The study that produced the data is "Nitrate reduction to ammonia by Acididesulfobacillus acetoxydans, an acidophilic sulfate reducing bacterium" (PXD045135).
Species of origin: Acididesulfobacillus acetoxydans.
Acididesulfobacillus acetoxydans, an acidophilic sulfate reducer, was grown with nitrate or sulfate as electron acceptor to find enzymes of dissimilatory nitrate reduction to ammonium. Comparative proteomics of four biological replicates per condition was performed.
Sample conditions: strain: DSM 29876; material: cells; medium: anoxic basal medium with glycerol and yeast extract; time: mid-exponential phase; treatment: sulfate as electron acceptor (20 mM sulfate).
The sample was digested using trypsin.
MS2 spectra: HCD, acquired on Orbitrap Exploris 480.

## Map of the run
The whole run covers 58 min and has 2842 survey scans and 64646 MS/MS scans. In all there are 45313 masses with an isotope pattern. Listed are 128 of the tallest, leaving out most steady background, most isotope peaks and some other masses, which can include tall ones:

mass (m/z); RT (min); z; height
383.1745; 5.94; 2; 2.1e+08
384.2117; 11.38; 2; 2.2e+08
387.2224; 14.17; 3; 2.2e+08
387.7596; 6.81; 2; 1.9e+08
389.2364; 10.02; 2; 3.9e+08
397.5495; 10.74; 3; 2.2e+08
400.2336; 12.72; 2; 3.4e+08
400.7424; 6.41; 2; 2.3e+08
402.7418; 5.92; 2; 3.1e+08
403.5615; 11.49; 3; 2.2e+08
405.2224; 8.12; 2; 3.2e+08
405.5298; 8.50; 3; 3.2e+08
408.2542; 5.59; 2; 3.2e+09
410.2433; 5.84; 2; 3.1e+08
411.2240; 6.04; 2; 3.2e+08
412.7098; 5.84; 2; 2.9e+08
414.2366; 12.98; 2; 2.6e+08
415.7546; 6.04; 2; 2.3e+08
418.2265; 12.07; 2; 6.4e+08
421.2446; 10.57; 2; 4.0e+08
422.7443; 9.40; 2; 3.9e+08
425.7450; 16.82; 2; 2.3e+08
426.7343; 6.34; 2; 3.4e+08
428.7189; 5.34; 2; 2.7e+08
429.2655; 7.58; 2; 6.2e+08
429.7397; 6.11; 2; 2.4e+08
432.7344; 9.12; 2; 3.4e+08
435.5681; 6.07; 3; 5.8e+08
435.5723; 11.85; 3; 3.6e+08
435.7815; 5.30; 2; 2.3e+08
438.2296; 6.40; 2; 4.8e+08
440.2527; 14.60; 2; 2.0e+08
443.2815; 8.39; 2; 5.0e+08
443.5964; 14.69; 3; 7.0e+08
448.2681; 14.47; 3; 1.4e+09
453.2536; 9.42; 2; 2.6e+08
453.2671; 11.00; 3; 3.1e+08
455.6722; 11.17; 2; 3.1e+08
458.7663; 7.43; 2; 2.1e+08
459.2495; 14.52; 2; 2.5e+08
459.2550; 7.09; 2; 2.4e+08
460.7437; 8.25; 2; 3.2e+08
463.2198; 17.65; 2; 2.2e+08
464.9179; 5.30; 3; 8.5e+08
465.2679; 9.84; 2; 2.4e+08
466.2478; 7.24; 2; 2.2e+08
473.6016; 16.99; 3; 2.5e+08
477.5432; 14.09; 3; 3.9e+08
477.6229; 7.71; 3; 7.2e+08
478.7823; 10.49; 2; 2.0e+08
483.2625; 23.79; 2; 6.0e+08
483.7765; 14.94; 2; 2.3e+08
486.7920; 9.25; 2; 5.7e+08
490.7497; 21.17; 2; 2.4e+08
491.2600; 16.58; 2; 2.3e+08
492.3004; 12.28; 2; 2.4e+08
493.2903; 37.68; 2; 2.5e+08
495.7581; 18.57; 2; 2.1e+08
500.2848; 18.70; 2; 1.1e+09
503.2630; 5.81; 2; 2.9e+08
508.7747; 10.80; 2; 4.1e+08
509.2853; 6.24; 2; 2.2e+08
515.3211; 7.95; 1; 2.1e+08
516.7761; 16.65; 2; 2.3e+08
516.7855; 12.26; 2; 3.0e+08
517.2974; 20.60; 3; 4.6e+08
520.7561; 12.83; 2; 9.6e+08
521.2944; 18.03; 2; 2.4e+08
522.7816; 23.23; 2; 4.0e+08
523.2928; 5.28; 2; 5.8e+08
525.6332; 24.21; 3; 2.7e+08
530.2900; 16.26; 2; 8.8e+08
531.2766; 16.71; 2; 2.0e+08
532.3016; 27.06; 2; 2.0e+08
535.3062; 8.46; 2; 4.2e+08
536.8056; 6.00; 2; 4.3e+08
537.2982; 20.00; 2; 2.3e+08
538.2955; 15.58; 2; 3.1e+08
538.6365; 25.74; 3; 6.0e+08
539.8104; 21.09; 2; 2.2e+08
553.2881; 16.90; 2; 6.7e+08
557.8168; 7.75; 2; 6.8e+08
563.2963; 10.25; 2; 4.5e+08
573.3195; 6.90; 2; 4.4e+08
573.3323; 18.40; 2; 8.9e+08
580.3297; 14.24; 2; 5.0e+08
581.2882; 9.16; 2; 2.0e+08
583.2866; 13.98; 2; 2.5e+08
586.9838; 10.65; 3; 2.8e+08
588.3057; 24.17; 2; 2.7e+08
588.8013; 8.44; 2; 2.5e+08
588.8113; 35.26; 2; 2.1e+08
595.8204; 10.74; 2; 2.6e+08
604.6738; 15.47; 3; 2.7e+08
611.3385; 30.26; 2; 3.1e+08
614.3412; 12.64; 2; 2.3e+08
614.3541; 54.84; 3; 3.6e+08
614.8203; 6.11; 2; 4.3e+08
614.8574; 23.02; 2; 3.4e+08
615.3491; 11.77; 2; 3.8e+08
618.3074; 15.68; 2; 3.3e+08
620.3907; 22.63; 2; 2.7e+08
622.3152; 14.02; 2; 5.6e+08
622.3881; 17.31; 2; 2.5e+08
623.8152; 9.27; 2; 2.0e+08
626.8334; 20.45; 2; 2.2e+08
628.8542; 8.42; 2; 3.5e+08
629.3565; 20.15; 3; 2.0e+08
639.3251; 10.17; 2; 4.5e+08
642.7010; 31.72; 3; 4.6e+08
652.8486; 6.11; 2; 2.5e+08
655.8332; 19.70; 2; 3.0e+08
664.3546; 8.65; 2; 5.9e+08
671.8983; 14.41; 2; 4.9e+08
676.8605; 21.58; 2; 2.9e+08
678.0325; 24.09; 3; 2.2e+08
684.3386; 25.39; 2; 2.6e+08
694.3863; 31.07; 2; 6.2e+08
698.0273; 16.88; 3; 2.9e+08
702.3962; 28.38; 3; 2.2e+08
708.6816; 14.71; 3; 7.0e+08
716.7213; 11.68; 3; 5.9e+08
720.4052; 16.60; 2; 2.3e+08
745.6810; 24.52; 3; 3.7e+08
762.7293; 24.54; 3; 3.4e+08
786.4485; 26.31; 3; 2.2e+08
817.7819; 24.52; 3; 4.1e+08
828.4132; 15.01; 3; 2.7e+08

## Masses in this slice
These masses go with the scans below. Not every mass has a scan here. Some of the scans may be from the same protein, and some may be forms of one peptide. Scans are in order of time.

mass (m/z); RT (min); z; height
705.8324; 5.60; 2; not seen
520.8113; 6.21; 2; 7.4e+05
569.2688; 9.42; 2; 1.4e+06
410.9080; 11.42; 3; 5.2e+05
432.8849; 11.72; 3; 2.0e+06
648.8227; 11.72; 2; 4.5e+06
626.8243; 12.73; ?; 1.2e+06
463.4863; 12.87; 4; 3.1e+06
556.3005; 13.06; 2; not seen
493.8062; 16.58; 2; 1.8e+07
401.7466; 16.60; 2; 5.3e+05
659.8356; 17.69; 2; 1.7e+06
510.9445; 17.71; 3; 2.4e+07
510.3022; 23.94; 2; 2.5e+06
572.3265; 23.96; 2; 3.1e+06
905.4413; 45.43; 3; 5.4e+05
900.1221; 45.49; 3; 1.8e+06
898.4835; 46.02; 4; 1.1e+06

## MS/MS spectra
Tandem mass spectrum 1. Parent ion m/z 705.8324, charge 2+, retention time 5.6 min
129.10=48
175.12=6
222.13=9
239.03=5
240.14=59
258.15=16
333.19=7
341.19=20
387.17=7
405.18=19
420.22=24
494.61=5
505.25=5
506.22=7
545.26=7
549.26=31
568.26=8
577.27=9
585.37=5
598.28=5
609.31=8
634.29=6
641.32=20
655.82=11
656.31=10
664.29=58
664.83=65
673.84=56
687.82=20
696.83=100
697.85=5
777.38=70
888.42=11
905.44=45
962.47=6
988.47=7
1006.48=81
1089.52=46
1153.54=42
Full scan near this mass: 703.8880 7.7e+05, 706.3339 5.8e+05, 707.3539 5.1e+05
Interpreted peaks: 175.12 (y1) | 333.19 (y3) | 420.22 (y4) | 549.26 (y5) | 664.29 (y6) | 777.38 (y7) | 905.44 (y8) | 1006.48 (y9) | 1153.54 (y10) | 577.27 (y10++) | 641.32 (y11++) | 258.15 (b2) | 405.18 (b3) | 506.22 (b4) | 634.29 (b5) | 888.42 (y8-NH3) | 988.47 (y9-H2O) | 545.26 (y10-CH4SO++) | 568.26 (y10-H2O++) | 609.31 (y11-CH4SO++) | 240.14 (b2-H2O) | 341.19 (b3-CH4SO) | 387.17 (b3-H2O) | 673.84 (precursor-CH4SO++) | 696.83 (precursor-H2O++) | 505.25 (internal KM(+15.99)TQ)
What it could be:
* EKM(+15.99)TQLDESSAR (confident, 99%)

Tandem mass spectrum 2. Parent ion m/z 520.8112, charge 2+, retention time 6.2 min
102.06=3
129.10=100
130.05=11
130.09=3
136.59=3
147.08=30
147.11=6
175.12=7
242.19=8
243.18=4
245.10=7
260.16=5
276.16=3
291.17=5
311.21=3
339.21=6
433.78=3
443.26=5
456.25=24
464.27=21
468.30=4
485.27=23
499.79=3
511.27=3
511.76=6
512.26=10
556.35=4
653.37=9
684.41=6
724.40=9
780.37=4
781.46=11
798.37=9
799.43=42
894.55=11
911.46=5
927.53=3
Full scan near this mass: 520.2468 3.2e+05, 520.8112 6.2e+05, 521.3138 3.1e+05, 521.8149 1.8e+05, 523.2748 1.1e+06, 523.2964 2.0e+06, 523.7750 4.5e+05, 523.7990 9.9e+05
Interpreted peaks: 147.08 (y1) | 260.16 (y2) | 485.27 (y5) | 684.41 (y7) | 799.43 (y8) | 927.53 (y9) | 464.27 (y9++) | 242.19 (b2) | 556.35 (b5) | 781.46 (b8) | 894.55 (b9) | 130.05 (y1-NH3) | 339.21 (b3-H2O) | 443.26 (internal KDAK)
What it could be:
* LKDAKPAGIQ (confident, 99%)

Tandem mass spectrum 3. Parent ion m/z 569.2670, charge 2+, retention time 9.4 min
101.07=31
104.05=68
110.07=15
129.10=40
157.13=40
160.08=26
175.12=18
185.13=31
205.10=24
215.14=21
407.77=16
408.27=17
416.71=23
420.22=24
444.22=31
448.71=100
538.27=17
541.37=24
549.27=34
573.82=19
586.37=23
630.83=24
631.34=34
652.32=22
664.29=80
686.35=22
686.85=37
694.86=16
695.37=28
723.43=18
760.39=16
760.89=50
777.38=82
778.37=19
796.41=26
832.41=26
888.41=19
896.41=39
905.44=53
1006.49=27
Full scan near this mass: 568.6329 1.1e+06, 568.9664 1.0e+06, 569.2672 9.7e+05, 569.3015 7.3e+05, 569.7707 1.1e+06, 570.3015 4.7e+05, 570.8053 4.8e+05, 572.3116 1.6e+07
Compared with scan 1, this peptide measures about 273.13 Da lighter. The peaks in common include that scan's y1, y4, y5, y6, y7, y8 and y9.
Interpreted peaks: 175.12 (y1) | 420.22 (y4) | 549.27 (y5) | 664.29 (y6) | 777.38 (y7) | 905.44 (y8) | 1006.49 (y9) | 888.41 (y8-NH3) | 444.22 (y8-H2O++) | 205.10 (a2) | 101.07 (immonium Q) | 104.05 (immonium M)
What it could be:
* MTQLDESSAR (confident, 99%)

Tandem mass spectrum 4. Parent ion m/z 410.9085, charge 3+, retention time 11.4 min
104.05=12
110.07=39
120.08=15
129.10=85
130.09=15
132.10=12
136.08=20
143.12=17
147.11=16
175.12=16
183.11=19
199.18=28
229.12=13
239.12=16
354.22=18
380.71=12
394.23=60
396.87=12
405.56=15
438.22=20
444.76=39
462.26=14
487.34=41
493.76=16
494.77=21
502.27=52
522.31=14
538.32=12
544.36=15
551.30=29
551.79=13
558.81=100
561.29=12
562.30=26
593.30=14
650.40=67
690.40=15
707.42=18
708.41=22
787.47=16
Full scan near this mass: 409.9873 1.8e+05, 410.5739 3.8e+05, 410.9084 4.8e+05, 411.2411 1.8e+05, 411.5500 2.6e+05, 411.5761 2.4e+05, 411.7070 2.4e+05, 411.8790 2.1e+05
Interpreted peaks: 147.11 (y1) | 787.47 (y8) | 394.23 (y8++) | 444.76 (y9++) | 502.27 (y10++) | 129.10 (y1-H2O) | 130.09 (y1-NH3) | 229.12 (y5-H2O++) | 493.76 (y10-NH3++)
What it could be:
* KVDTLAKEGAAK (likely, 70%)
* KILDTHYAIR picked at isotope +1 (unlikely, 10%)
The fragments do not clearly separate these candidates.

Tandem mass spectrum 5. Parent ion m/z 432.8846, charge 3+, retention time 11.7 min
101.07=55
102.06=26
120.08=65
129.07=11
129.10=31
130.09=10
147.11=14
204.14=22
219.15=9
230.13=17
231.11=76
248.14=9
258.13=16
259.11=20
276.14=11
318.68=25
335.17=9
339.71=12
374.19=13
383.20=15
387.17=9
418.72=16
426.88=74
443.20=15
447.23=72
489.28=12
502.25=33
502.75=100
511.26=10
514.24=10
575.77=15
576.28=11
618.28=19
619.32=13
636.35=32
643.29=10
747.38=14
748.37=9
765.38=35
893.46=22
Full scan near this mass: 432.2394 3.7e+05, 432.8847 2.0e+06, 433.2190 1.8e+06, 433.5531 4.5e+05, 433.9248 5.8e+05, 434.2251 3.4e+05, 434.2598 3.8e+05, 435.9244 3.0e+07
Interpreted peaks: 147.11 (y1) | 204.14 (y2) | 489.28 (y4) | 636.35 (y5) | 318.68 (y5++) | 765.38 (y6) | 383.20 (y6++) | 418.72 (y7++) | 893.46 (y8) | 447.23 (y8++) | 511.26 (y9++) | 276.14 (b2) | 575.77 (b10++) | 129.10 (y1-H2O) | 130.09 (y1-NH3) | 619.32 (y5-NH3) | 747.38 (y6-H2O) | 748.37 (y6-NH3) | 374.19 (y6-H2O++) | 502.25 (y9-H2O++) | 502.75 (y9-NH3++) | 576.28 (y10-NH3++) | 258.13 (b2-H2O) | 259.11 (b2-NH3) | 387.17 (b3-NH3) | 443.20 (b4-H2O) | 514.24 (b5-H2O) | 643.29 (b6-H2O) | 101.07 (a1) | 248.14 (a2) | 426.88 (precursor-H2O+++) | 129.07 (internal GA) | 102.06 (immonium E) | 120.08 (immonium F)
What it could be:
* QFQGAEFREGK (confident, 99%)

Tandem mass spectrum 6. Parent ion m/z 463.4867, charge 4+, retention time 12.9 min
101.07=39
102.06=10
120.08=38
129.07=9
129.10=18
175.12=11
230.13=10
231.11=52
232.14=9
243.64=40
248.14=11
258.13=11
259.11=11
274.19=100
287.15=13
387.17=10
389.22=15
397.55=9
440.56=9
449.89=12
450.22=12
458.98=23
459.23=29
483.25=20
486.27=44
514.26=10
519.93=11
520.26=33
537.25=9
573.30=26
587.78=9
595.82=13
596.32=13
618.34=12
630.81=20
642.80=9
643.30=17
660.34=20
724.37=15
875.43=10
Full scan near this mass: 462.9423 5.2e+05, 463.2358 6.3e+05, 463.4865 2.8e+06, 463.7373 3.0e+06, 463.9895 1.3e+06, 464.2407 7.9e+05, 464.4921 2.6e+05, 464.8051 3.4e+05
Relative to scan 5, the neutral mass is about 554.29 Da heavier. Moved by the same mass, divided by the ion's charge: that scan's y5++ to 595.82 (y10++ here), y6++ to 660.34 (y11++ here), y8++ to 724.37 (y13++ here).
Interpreted peaks: 175.12 (y1) | 274.19 (y2) | 389.22 (y3) | 486.27 (y4) | 243.64 (y4++) | 573.30 (y5) | 287.15 (y5++) | 595.82 (y10++) | 397.55 (y10+++) | 660.34 (y11++) | 724.37 (y13++) | 483.25 (y13+++) | 258.13 (b2-H2O) | 259.11 (b2-NH3) | 387.17 (b3-NH3) | 630.81 (b11-H2O++) | 101.07 (a1) | 248.14 (a2) | 458.98 (precursor-H2O++++) | 459.23 (precursor-NH3++++) | 129.07 (internal GA) | 102.06 (immonium E) | 120.08 (immonium F) | 596.32 (y10++ 13C)
What it could be:
* QFQGAEFREGKSPDVR (confident, 99%)

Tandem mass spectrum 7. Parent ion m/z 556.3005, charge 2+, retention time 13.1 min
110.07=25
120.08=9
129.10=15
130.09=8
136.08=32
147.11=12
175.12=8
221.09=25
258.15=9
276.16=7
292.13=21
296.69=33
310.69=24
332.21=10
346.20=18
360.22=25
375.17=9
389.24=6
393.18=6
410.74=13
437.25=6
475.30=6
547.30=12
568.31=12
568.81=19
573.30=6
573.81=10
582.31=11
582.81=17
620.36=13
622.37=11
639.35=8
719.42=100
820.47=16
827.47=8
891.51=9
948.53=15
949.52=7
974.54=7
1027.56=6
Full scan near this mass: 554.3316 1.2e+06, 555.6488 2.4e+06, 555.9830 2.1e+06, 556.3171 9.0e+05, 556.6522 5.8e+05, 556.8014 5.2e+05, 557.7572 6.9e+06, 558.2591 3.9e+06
Interpreted peaks: 175.12 (y1) | 475.30 (y4) | 622.37 (y5) | 719.42 (y6) | 360.22 (y6++) | 820.47 (y7) | 410.74 (y7++) | 891.51 (y8) | 948.53 (y9) | 221.09 (b2) | 292.13 (b3) | 393.18 (b4) | 437.25 (y8-H2O++) | 375.17 (b4-H2O) | 547.30 (precursor-H2O++) | 120.08 (immonium F) | 136.08 (immonium Y)
What it could be:
* YGATPFATKR (confident, 99%)

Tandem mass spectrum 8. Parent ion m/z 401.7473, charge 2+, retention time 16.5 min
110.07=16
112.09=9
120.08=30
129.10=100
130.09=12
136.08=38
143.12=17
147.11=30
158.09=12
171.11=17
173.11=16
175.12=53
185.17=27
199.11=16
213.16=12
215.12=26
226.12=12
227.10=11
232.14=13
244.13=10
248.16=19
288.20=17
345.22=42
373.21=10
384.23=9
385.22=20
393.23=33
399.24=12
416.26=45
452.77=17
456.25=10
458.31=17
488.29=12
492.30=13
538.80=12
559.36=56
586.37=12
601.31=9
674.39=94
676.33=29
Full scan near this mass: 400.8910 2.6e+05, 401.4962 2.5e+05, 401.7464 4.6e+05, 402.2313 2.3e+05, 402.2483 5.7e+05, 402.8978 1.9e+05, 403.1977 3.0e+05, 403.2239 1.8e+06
Interpreted peaks: 175.12 (y1) | 232.14 (y2) | 345.22 (y3) | 458.31 (y4) | 559.36 (y5) | 674.39 (y6) | 244.13 (b2) | 158.09 (y1-NH3) | 215.12 (y2-NH3) | 226.12 (b2-H2O) | 227.10 (b2-NH3) | 393.23 (precursor-NH3++) | 112.09 (immonium R-NH3)
What it could be:
* KDTLLGR (confident, 99%)

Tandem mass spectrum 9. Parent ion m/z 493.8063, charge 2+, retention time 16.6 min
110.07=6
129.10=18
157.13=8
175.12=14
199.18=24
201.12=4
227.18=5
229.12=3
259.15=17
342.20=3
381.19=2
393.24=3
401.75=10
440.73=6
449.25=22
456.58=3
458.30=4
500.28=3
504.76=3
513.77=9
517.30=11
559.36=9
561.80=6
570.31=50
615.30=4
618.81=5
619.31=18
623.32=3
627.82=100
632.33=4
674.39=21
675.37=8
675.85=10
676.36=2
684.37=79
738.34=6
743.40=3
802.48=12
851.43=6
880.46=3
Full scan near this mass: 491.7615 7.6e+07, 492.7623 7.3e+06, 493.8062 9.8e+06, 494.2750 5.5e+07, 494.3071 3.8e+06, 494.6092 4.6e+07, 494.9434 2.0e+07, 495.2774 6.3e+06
Against scan 8, this peptide measures about 184.12 Da heavier. The two peak together, so the shorter may have broken off the longer in the ion source. The peaks in common include scan 8's y1, y5 and y6.
Interpreted peaks: 175.12 (y1) | 559.36 (y5) | 674.39 (y6) | 802.48 (y7) | 401.75 (y7++) | 393.24 (y7-NH3++) | 157.13 (a2)
What it could be:
* ALKDTLLGR (probable, 90%)

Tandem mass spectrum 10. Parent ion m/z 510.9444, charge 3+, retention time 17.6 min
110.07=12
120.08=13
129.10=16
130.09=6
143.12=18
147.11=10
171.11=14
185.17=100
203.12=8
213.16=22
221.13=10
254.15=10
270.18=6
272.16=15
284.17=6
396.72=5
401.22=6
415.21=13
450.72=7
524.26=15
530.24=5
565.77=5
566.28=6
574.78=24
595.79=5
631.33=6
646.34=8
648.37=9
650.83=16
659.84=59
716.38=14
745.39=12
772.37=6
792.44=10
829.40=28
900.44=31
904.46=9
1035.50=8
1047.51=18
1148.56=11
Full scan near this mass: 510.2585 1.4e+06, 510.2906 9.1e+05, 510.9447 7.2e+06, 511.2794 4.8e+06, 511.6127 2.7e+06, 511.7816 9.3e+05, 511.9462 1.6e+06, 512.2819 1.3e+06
Interpreted peaks: 147.11 (y1) | 284.17 (y2) | 415.21 (y3) | 530.24 (y4) | 829.40 (y7) | 900.44 (y8) | 450.72 (y8++) | 1047.51 (y9) | 524.26 (y9++) | 1148.56 (y10) | 574.78 (y10++) | 631.33 (y11++) | 659.84 (y12++) | 716.38 (y13++) | 213.16 (b2) | 270.18 (b3) | 129.10 (y1-H2O) | 130.09 (y1-NH3) | 565.77 (y10-H2O++) | 650.83 (y12-H2O++) | 185.17 (a2) | 143.12 (internal IG-CO) | 171.11 (internal IG) | 254.15 (internal GLT-H2O) | 272.16 (internal GLT) | 110.07 (immonium H) | 120.08 (immonium F) | 566.28 (y10-H2O++ 13C)
What it could be:
* VIGLTFAGNKDMHK (confident, 99%)

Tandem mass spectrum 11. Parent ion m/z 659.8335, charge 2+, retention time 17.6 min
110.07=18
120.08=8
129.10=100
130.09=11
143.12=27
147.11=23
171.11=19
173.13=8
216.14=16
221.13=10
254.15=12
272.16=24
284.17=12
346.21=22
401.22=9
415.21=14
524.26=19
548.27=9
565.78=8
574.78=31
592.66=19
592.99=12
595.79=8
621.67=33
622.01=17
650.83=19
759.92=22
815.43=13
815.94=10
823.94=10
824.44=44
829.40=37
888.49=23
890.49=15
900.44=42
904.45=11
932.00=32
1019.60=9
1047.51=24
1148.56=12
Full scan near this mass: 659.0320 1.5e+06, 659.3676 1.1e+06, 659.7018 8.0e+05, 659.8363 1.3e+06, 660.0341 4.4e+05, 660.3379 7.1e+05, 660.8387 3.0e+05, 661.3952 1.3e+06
Against scan 10, the neutral mass is about 212.16 Da lighter. The two peak together, so the shorter may have broken off the longer in the ion source. Recurring here: that scan's y2, y3, y7, y8, y9, y9++, y10 and y10++.
Interpreted peaks: 147.11 (y1) | 284.17 (y2) | 415.21 (y3) | 829.40 (y7) | 900.44 (y8) | 1047.51 (y9) | 524.26 (y9++) | 1148.56 (y10) | 574.78 (y10++) | 171.11 (b2) | 272.16 (b3) | 904.45 (b9) | 129.10 (y1-H2O) | 130.09 (y1-NH3) | 565.78 (y10-H2O++) | 254.15 (b3-H2O) | 401.22 (b4-H2O) | 143.12 (a2) | 650.83 (precursor-H2O++) | 110.07 (immonium H) | 120.08 (immonium F)
What it could be:
* GLTFAGNKDMHK (confident, 99%)

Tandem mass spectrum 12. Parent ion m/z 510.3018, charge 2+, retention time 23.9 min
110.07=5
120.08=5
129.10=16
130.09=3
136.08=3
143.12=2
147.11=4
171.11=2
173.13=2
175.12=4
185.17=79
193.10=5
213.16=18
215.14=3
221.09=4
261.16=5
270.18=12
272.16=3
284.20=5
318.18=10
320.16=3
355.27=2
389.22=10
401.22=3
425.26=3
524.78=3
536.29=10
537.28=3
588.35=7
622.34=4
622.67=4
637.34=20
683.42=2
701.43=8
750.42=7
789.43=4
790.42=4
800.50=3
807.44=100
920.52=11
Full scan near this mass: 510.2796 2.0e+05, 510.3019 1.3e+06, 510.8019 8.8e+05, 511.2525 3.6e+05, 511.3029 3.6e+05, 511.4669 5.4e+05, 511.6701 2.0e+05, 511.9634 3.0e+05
Relative to scan 10, this peptide measures about 511.22 Da lighter. The peaks in common include that scan's b2, b3 and y1. Shifted by that mass: that scan's y7 to 318.18 (y3 here), y8 to 389.22 (y4 here), y9 to 536.29 (y5 here), y10 to 637.34 (y6 here).
Interpreted peaks: 147.11 (y1) | 261.16 (y2) | 318.18 (y3) | 389.22 (y4) | 536.29 (y5) | 637.34 (y6) | 750.42 (y7) | 807.44 (y8) | 920.52 (y9) | 213.16 (b2) | 270.18 (b3) | 129.10 (y1-H2O) | 130.09 (y1-NH3) | 789.43 (y8-H2O) | 790.42 (y8-NH3) | 185.17 (a2) | 143.12 (internal IG-CO) | 171.11 (internal IG) | 215.14 (internal LT) | 272.16 (internal GLT) | 284.20 (internal IGL) | 320.16 (internal TFA) | 120.08 (immonium F)
What it could be:
* VIGLTFAGNK (confident, 99%)

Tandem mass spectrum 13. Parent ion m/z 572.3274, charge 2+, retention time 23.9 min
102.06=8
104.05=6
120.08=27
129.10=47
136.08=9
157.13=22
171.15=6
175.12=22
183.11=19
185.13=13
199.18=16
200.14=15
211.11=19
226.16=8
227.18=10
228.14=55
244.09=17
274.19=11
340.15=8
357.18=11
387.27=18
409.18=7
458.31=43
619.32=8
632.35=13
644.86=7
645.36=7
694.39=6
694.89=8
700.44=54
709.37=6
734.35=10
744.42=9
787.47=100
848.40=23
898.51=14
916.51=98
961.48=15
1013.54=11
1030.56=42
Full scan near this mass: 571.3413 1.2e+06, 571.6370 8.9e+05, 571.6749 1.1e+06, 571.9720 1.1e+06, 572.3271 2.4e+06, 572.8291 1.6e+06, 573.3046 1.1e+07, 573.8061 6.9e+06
Interpreted peaks: 175.12 (y1) | 274.19 (y2) | 387.27 (y3) | 458.31 (y4) | 700.44 (y6) | 787.47 (y7) | 916.51 (y8) | 1030.56 (y9) | 228.14 (b2) | 357.18 (b3) | 898.51 (y8-H2O) | 1013.54 (y9-NH3) | 211.11 (b2-NH3) | 340.15 (b3-NH3) | 200.14 (a2) | 244.09 (internal NE) | 102.06 (immonium E)
What it could be:
* LNESELALVR (confident, 99%)
Probable second peptide in the scan: ALLNDSAWAGK, charge 2, m/z 573.30; its peaks: 185.13 (b2) | 619.32 (y6) | 734.35 (y7) | 848.40 (y8) | 961.48 (y9)

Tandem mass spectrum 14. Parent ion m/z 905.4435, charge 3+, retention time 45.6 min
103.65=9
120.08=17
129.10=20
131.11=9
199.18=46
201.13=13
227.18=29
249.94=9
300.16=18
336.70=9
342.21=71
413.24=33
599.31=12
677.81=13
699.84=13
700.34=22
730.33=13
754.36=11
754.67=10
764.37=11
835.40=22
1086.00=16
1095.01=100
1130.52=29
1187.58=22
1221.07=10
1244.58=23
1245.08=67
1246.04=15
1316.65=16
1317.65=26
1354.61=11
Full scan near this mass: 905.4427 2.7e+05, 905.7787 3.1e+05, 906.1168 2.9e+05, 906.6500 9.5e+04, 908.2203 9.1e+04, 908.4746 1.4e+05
Interpreted peaks: 764.37 (y7) | 1316.65 (y13) | 1095.01 (y21++) | 1130.52 (y22++) | 1244.58 (y24++) | 227.18 (b2) | 342.21 (b3) | 129.10 (y1-H2O) | 1086.00 (y21-H2O++) | 199.18 (a2) | 201.13 (internal SI) | 300.16 (internal DLA) | 413.24 (internal IDLA) | 120.08 (immonium F) | 1245.08 (y24++ 13C) | 1317.65 (y13 13C)
What it could be:
* LIDLAPSIAGFFDPNNGGLSQTAETK with a calcium ion in place of two protons (+37.947 Da); the site is not settled (possible, 40%)

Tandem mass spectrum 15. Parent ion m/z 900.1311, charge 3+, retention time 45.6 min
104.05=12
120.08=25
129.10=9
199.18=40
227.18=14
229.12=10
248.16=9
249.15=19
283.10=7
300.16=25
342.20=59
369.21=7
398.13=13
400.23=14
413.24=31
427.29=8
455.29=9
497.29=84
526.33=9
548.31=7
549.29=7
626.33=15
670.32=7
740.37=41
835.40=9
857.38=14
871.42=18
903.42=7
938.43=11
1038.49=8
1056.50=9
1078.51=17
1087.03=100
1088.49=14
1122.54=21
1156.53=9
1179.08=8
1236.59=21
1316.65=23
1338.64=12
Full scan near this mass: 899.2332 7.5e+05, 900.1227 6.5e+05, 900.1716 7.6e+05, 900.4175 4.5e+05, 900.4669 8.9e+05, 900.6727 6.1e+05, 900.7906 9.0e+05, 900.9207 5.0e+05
Interpreted peaks: 248.16 (y2) | 549.29 (y5) | 1316.65 (y13) | 938.43 (y18++) | 1038.49 (y20++) | 1087.03 (y21++) | 1122.54 (y22++) | 1179.08 (y23++) | 1236.59 (y24++) | 227.18 (b2) | 342.20 (b3) | 455.29 (b4) | 526.33 (b5) | 129.10 (y1-H2O) | 1078.51 (y21-NH3++) | 199.18 (a2) | 427.29 (a4) | 229.12 (internal ID) | 300.16 (internal DLA) | 369.21 (internal LAPS) | 413.24 (internal IDLA) | 120.08 (immonium F)
What it could be:
* LIDLAPSIAGFFDPNNGGLSQTAETK and a sodium ion in place of a proton (+21.982 Da), position not fixed by the fragments (possible, 40%)

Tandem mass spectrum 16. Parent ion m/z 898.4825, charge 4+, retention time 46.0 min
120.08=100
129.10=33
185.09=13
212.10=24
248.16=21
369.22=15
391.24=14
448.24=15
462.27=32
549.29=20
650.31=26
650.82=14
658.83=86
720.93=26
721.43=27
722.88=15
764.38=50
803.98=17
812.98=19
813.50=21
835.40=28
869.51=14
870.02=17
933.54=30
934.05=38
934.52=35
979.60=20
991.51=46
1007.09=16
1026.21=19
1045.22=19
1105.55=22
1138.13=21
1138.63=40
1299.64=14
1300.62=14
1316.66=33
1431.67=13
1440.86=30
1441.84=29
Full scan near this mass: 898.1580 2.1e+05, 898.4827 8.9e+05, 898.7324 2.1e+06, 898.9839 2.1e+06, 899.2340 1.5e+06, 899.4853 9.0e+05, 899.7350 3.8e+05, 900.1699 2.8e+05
Interpreted peaks: 248.16 (y2) | 448.24 (y4) | 549.29 (y5) | 764.38 (y7) | 991.51 (y10) | 1105.55 (y11) | 1316.66 (y13) | 658.83 (y13++) | 1431.67 (y14) | 391.24 (b3) | 462.27 (b4) | 1440.86 (b13) | 720.93 (b13++) | 812.98 (b15++) | 869.51 (b16++) | 933.54 (b18++) | 1007.09 (b19++) | 1138.13 (b21++) | 129.10 (y1-H2O) | 1299.64 (y13-NH3) | 650.31 (y13-NH3++) | 803.98 (b15-H2O++) | 185.09 (internal PS) | 212.10 (internal PN) | 369.22 (internal LAPS) | 120.08 (immonium F) | 721.43 (b13++ 13C) | 1138.63 (b21++ 13C)
What it could be:
* KYVAPDLKLIDLAPSIAGFFDPNNGGLSQTAETK (probable, 90%)

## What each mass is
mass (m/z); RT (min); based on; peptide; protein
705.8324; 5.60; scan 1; EKM(+15.99)TQLDESSAR; Methyl-accepting chemotaxis protein (A0A8S0XUJ7)
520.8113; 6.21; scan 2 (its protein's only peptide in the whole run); LKDAKPAGIQ; Major facilitator superfamily transporter (A0A8S0W1P3) (rests on one peptide)
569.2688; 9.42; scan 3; MTQLDESSAR; Methyl-accepting chemotaxis protein (A0A8S0XUJ7)
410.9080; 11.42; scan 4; KVDTLAKEGAAK (uncertain); Methyl-accepting chemotaxis protein (A0A8S0XUJ7), if the peptide is right
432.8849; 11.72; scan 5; QFQGAEFREGK; 2-amino-4-ketopentanoate thiolase (A0A8S0Y212)
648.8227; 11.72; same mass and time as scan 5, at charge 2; QFQGAEFREGK; 2-amino-4-ketopentanoate thiolase (A0A8S0Y212)
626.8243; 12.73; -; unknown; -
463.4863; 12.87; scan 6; QFQGAEFREGKSPDVR; 2-amino-4-ketopentanoate thiolase (A0A8S0Y212)
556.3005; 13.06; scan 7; YGATPFATKR; Uncharacterized protein (A0A8S0X2Z7)
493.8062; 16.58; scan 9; ALKDTLLGR; glmS
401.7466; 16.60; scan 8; KDTLLGR; glmS
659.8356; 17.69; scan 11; GLTFAGNKDMHK; glmS
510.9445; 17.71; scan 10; VIGLTFAGNKDMHK; glmS
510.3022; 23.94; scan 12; VIGLTFAGNK; glmS
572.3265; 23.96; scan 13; LNESELALVR; Methyl-accepting chemotaxis protein (A0A8S0XUJ7)
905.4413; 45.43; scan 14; LIDLAPSIAGFFDPNNGGLSQTAETK with a calcium ion in place of two protons (+37.947 Da) (unlocalised) (only a guess); Uncharacterized protein (A0A8S0X2Z7), if the peptide is right
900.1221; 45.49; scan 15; LIDLAPSIAGFFDPNNGGLSQTAETK with a sodium ion in place of a proton (+21.982 Da); the site is not settled (only a guess); Uncharacterized protein (A0A8S0X2Z7), if the peptide is right
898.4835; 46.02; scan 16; KYVAPDLKLIDLAPSIAGFFDPNNGGLSQTAETK; Uncharacterized protein (A0A8S0X2Z7)

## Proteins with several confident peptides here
- Scans 1, 3 and 13: 3 peptides of Methyl-accepting chemotaxis protein (DEACI_0123, A0A8S0XUJ7). These scans cover residues 18-27 and 256-267 of its 418 residues. Scan 4 may belong here too.
- Scans 5 and 6: 2 peptides of 2-amino-4-ketopentanoate thiolase (DEACI_0847, A0A8S0Y212). These scans cover residues 11-26 of its 145 residues.
- Scans 7 and 16: 2 peptides of Uncharacterized protein (DEACI_0266, A0A8S0X2Z7). These scans cover residues 118-151 and 255-264 of its 264 residues. Scans 14 and 15 may belong here too.
- Scans 8, 9, 10, 11 and 12: 5 peptides of Glutamine--fructose-6-phosphate aminotransferase [isomerizing] (glmS, A0A8S0VW29). These scans cover residues 263-271 and 543-556 of its 608 residues.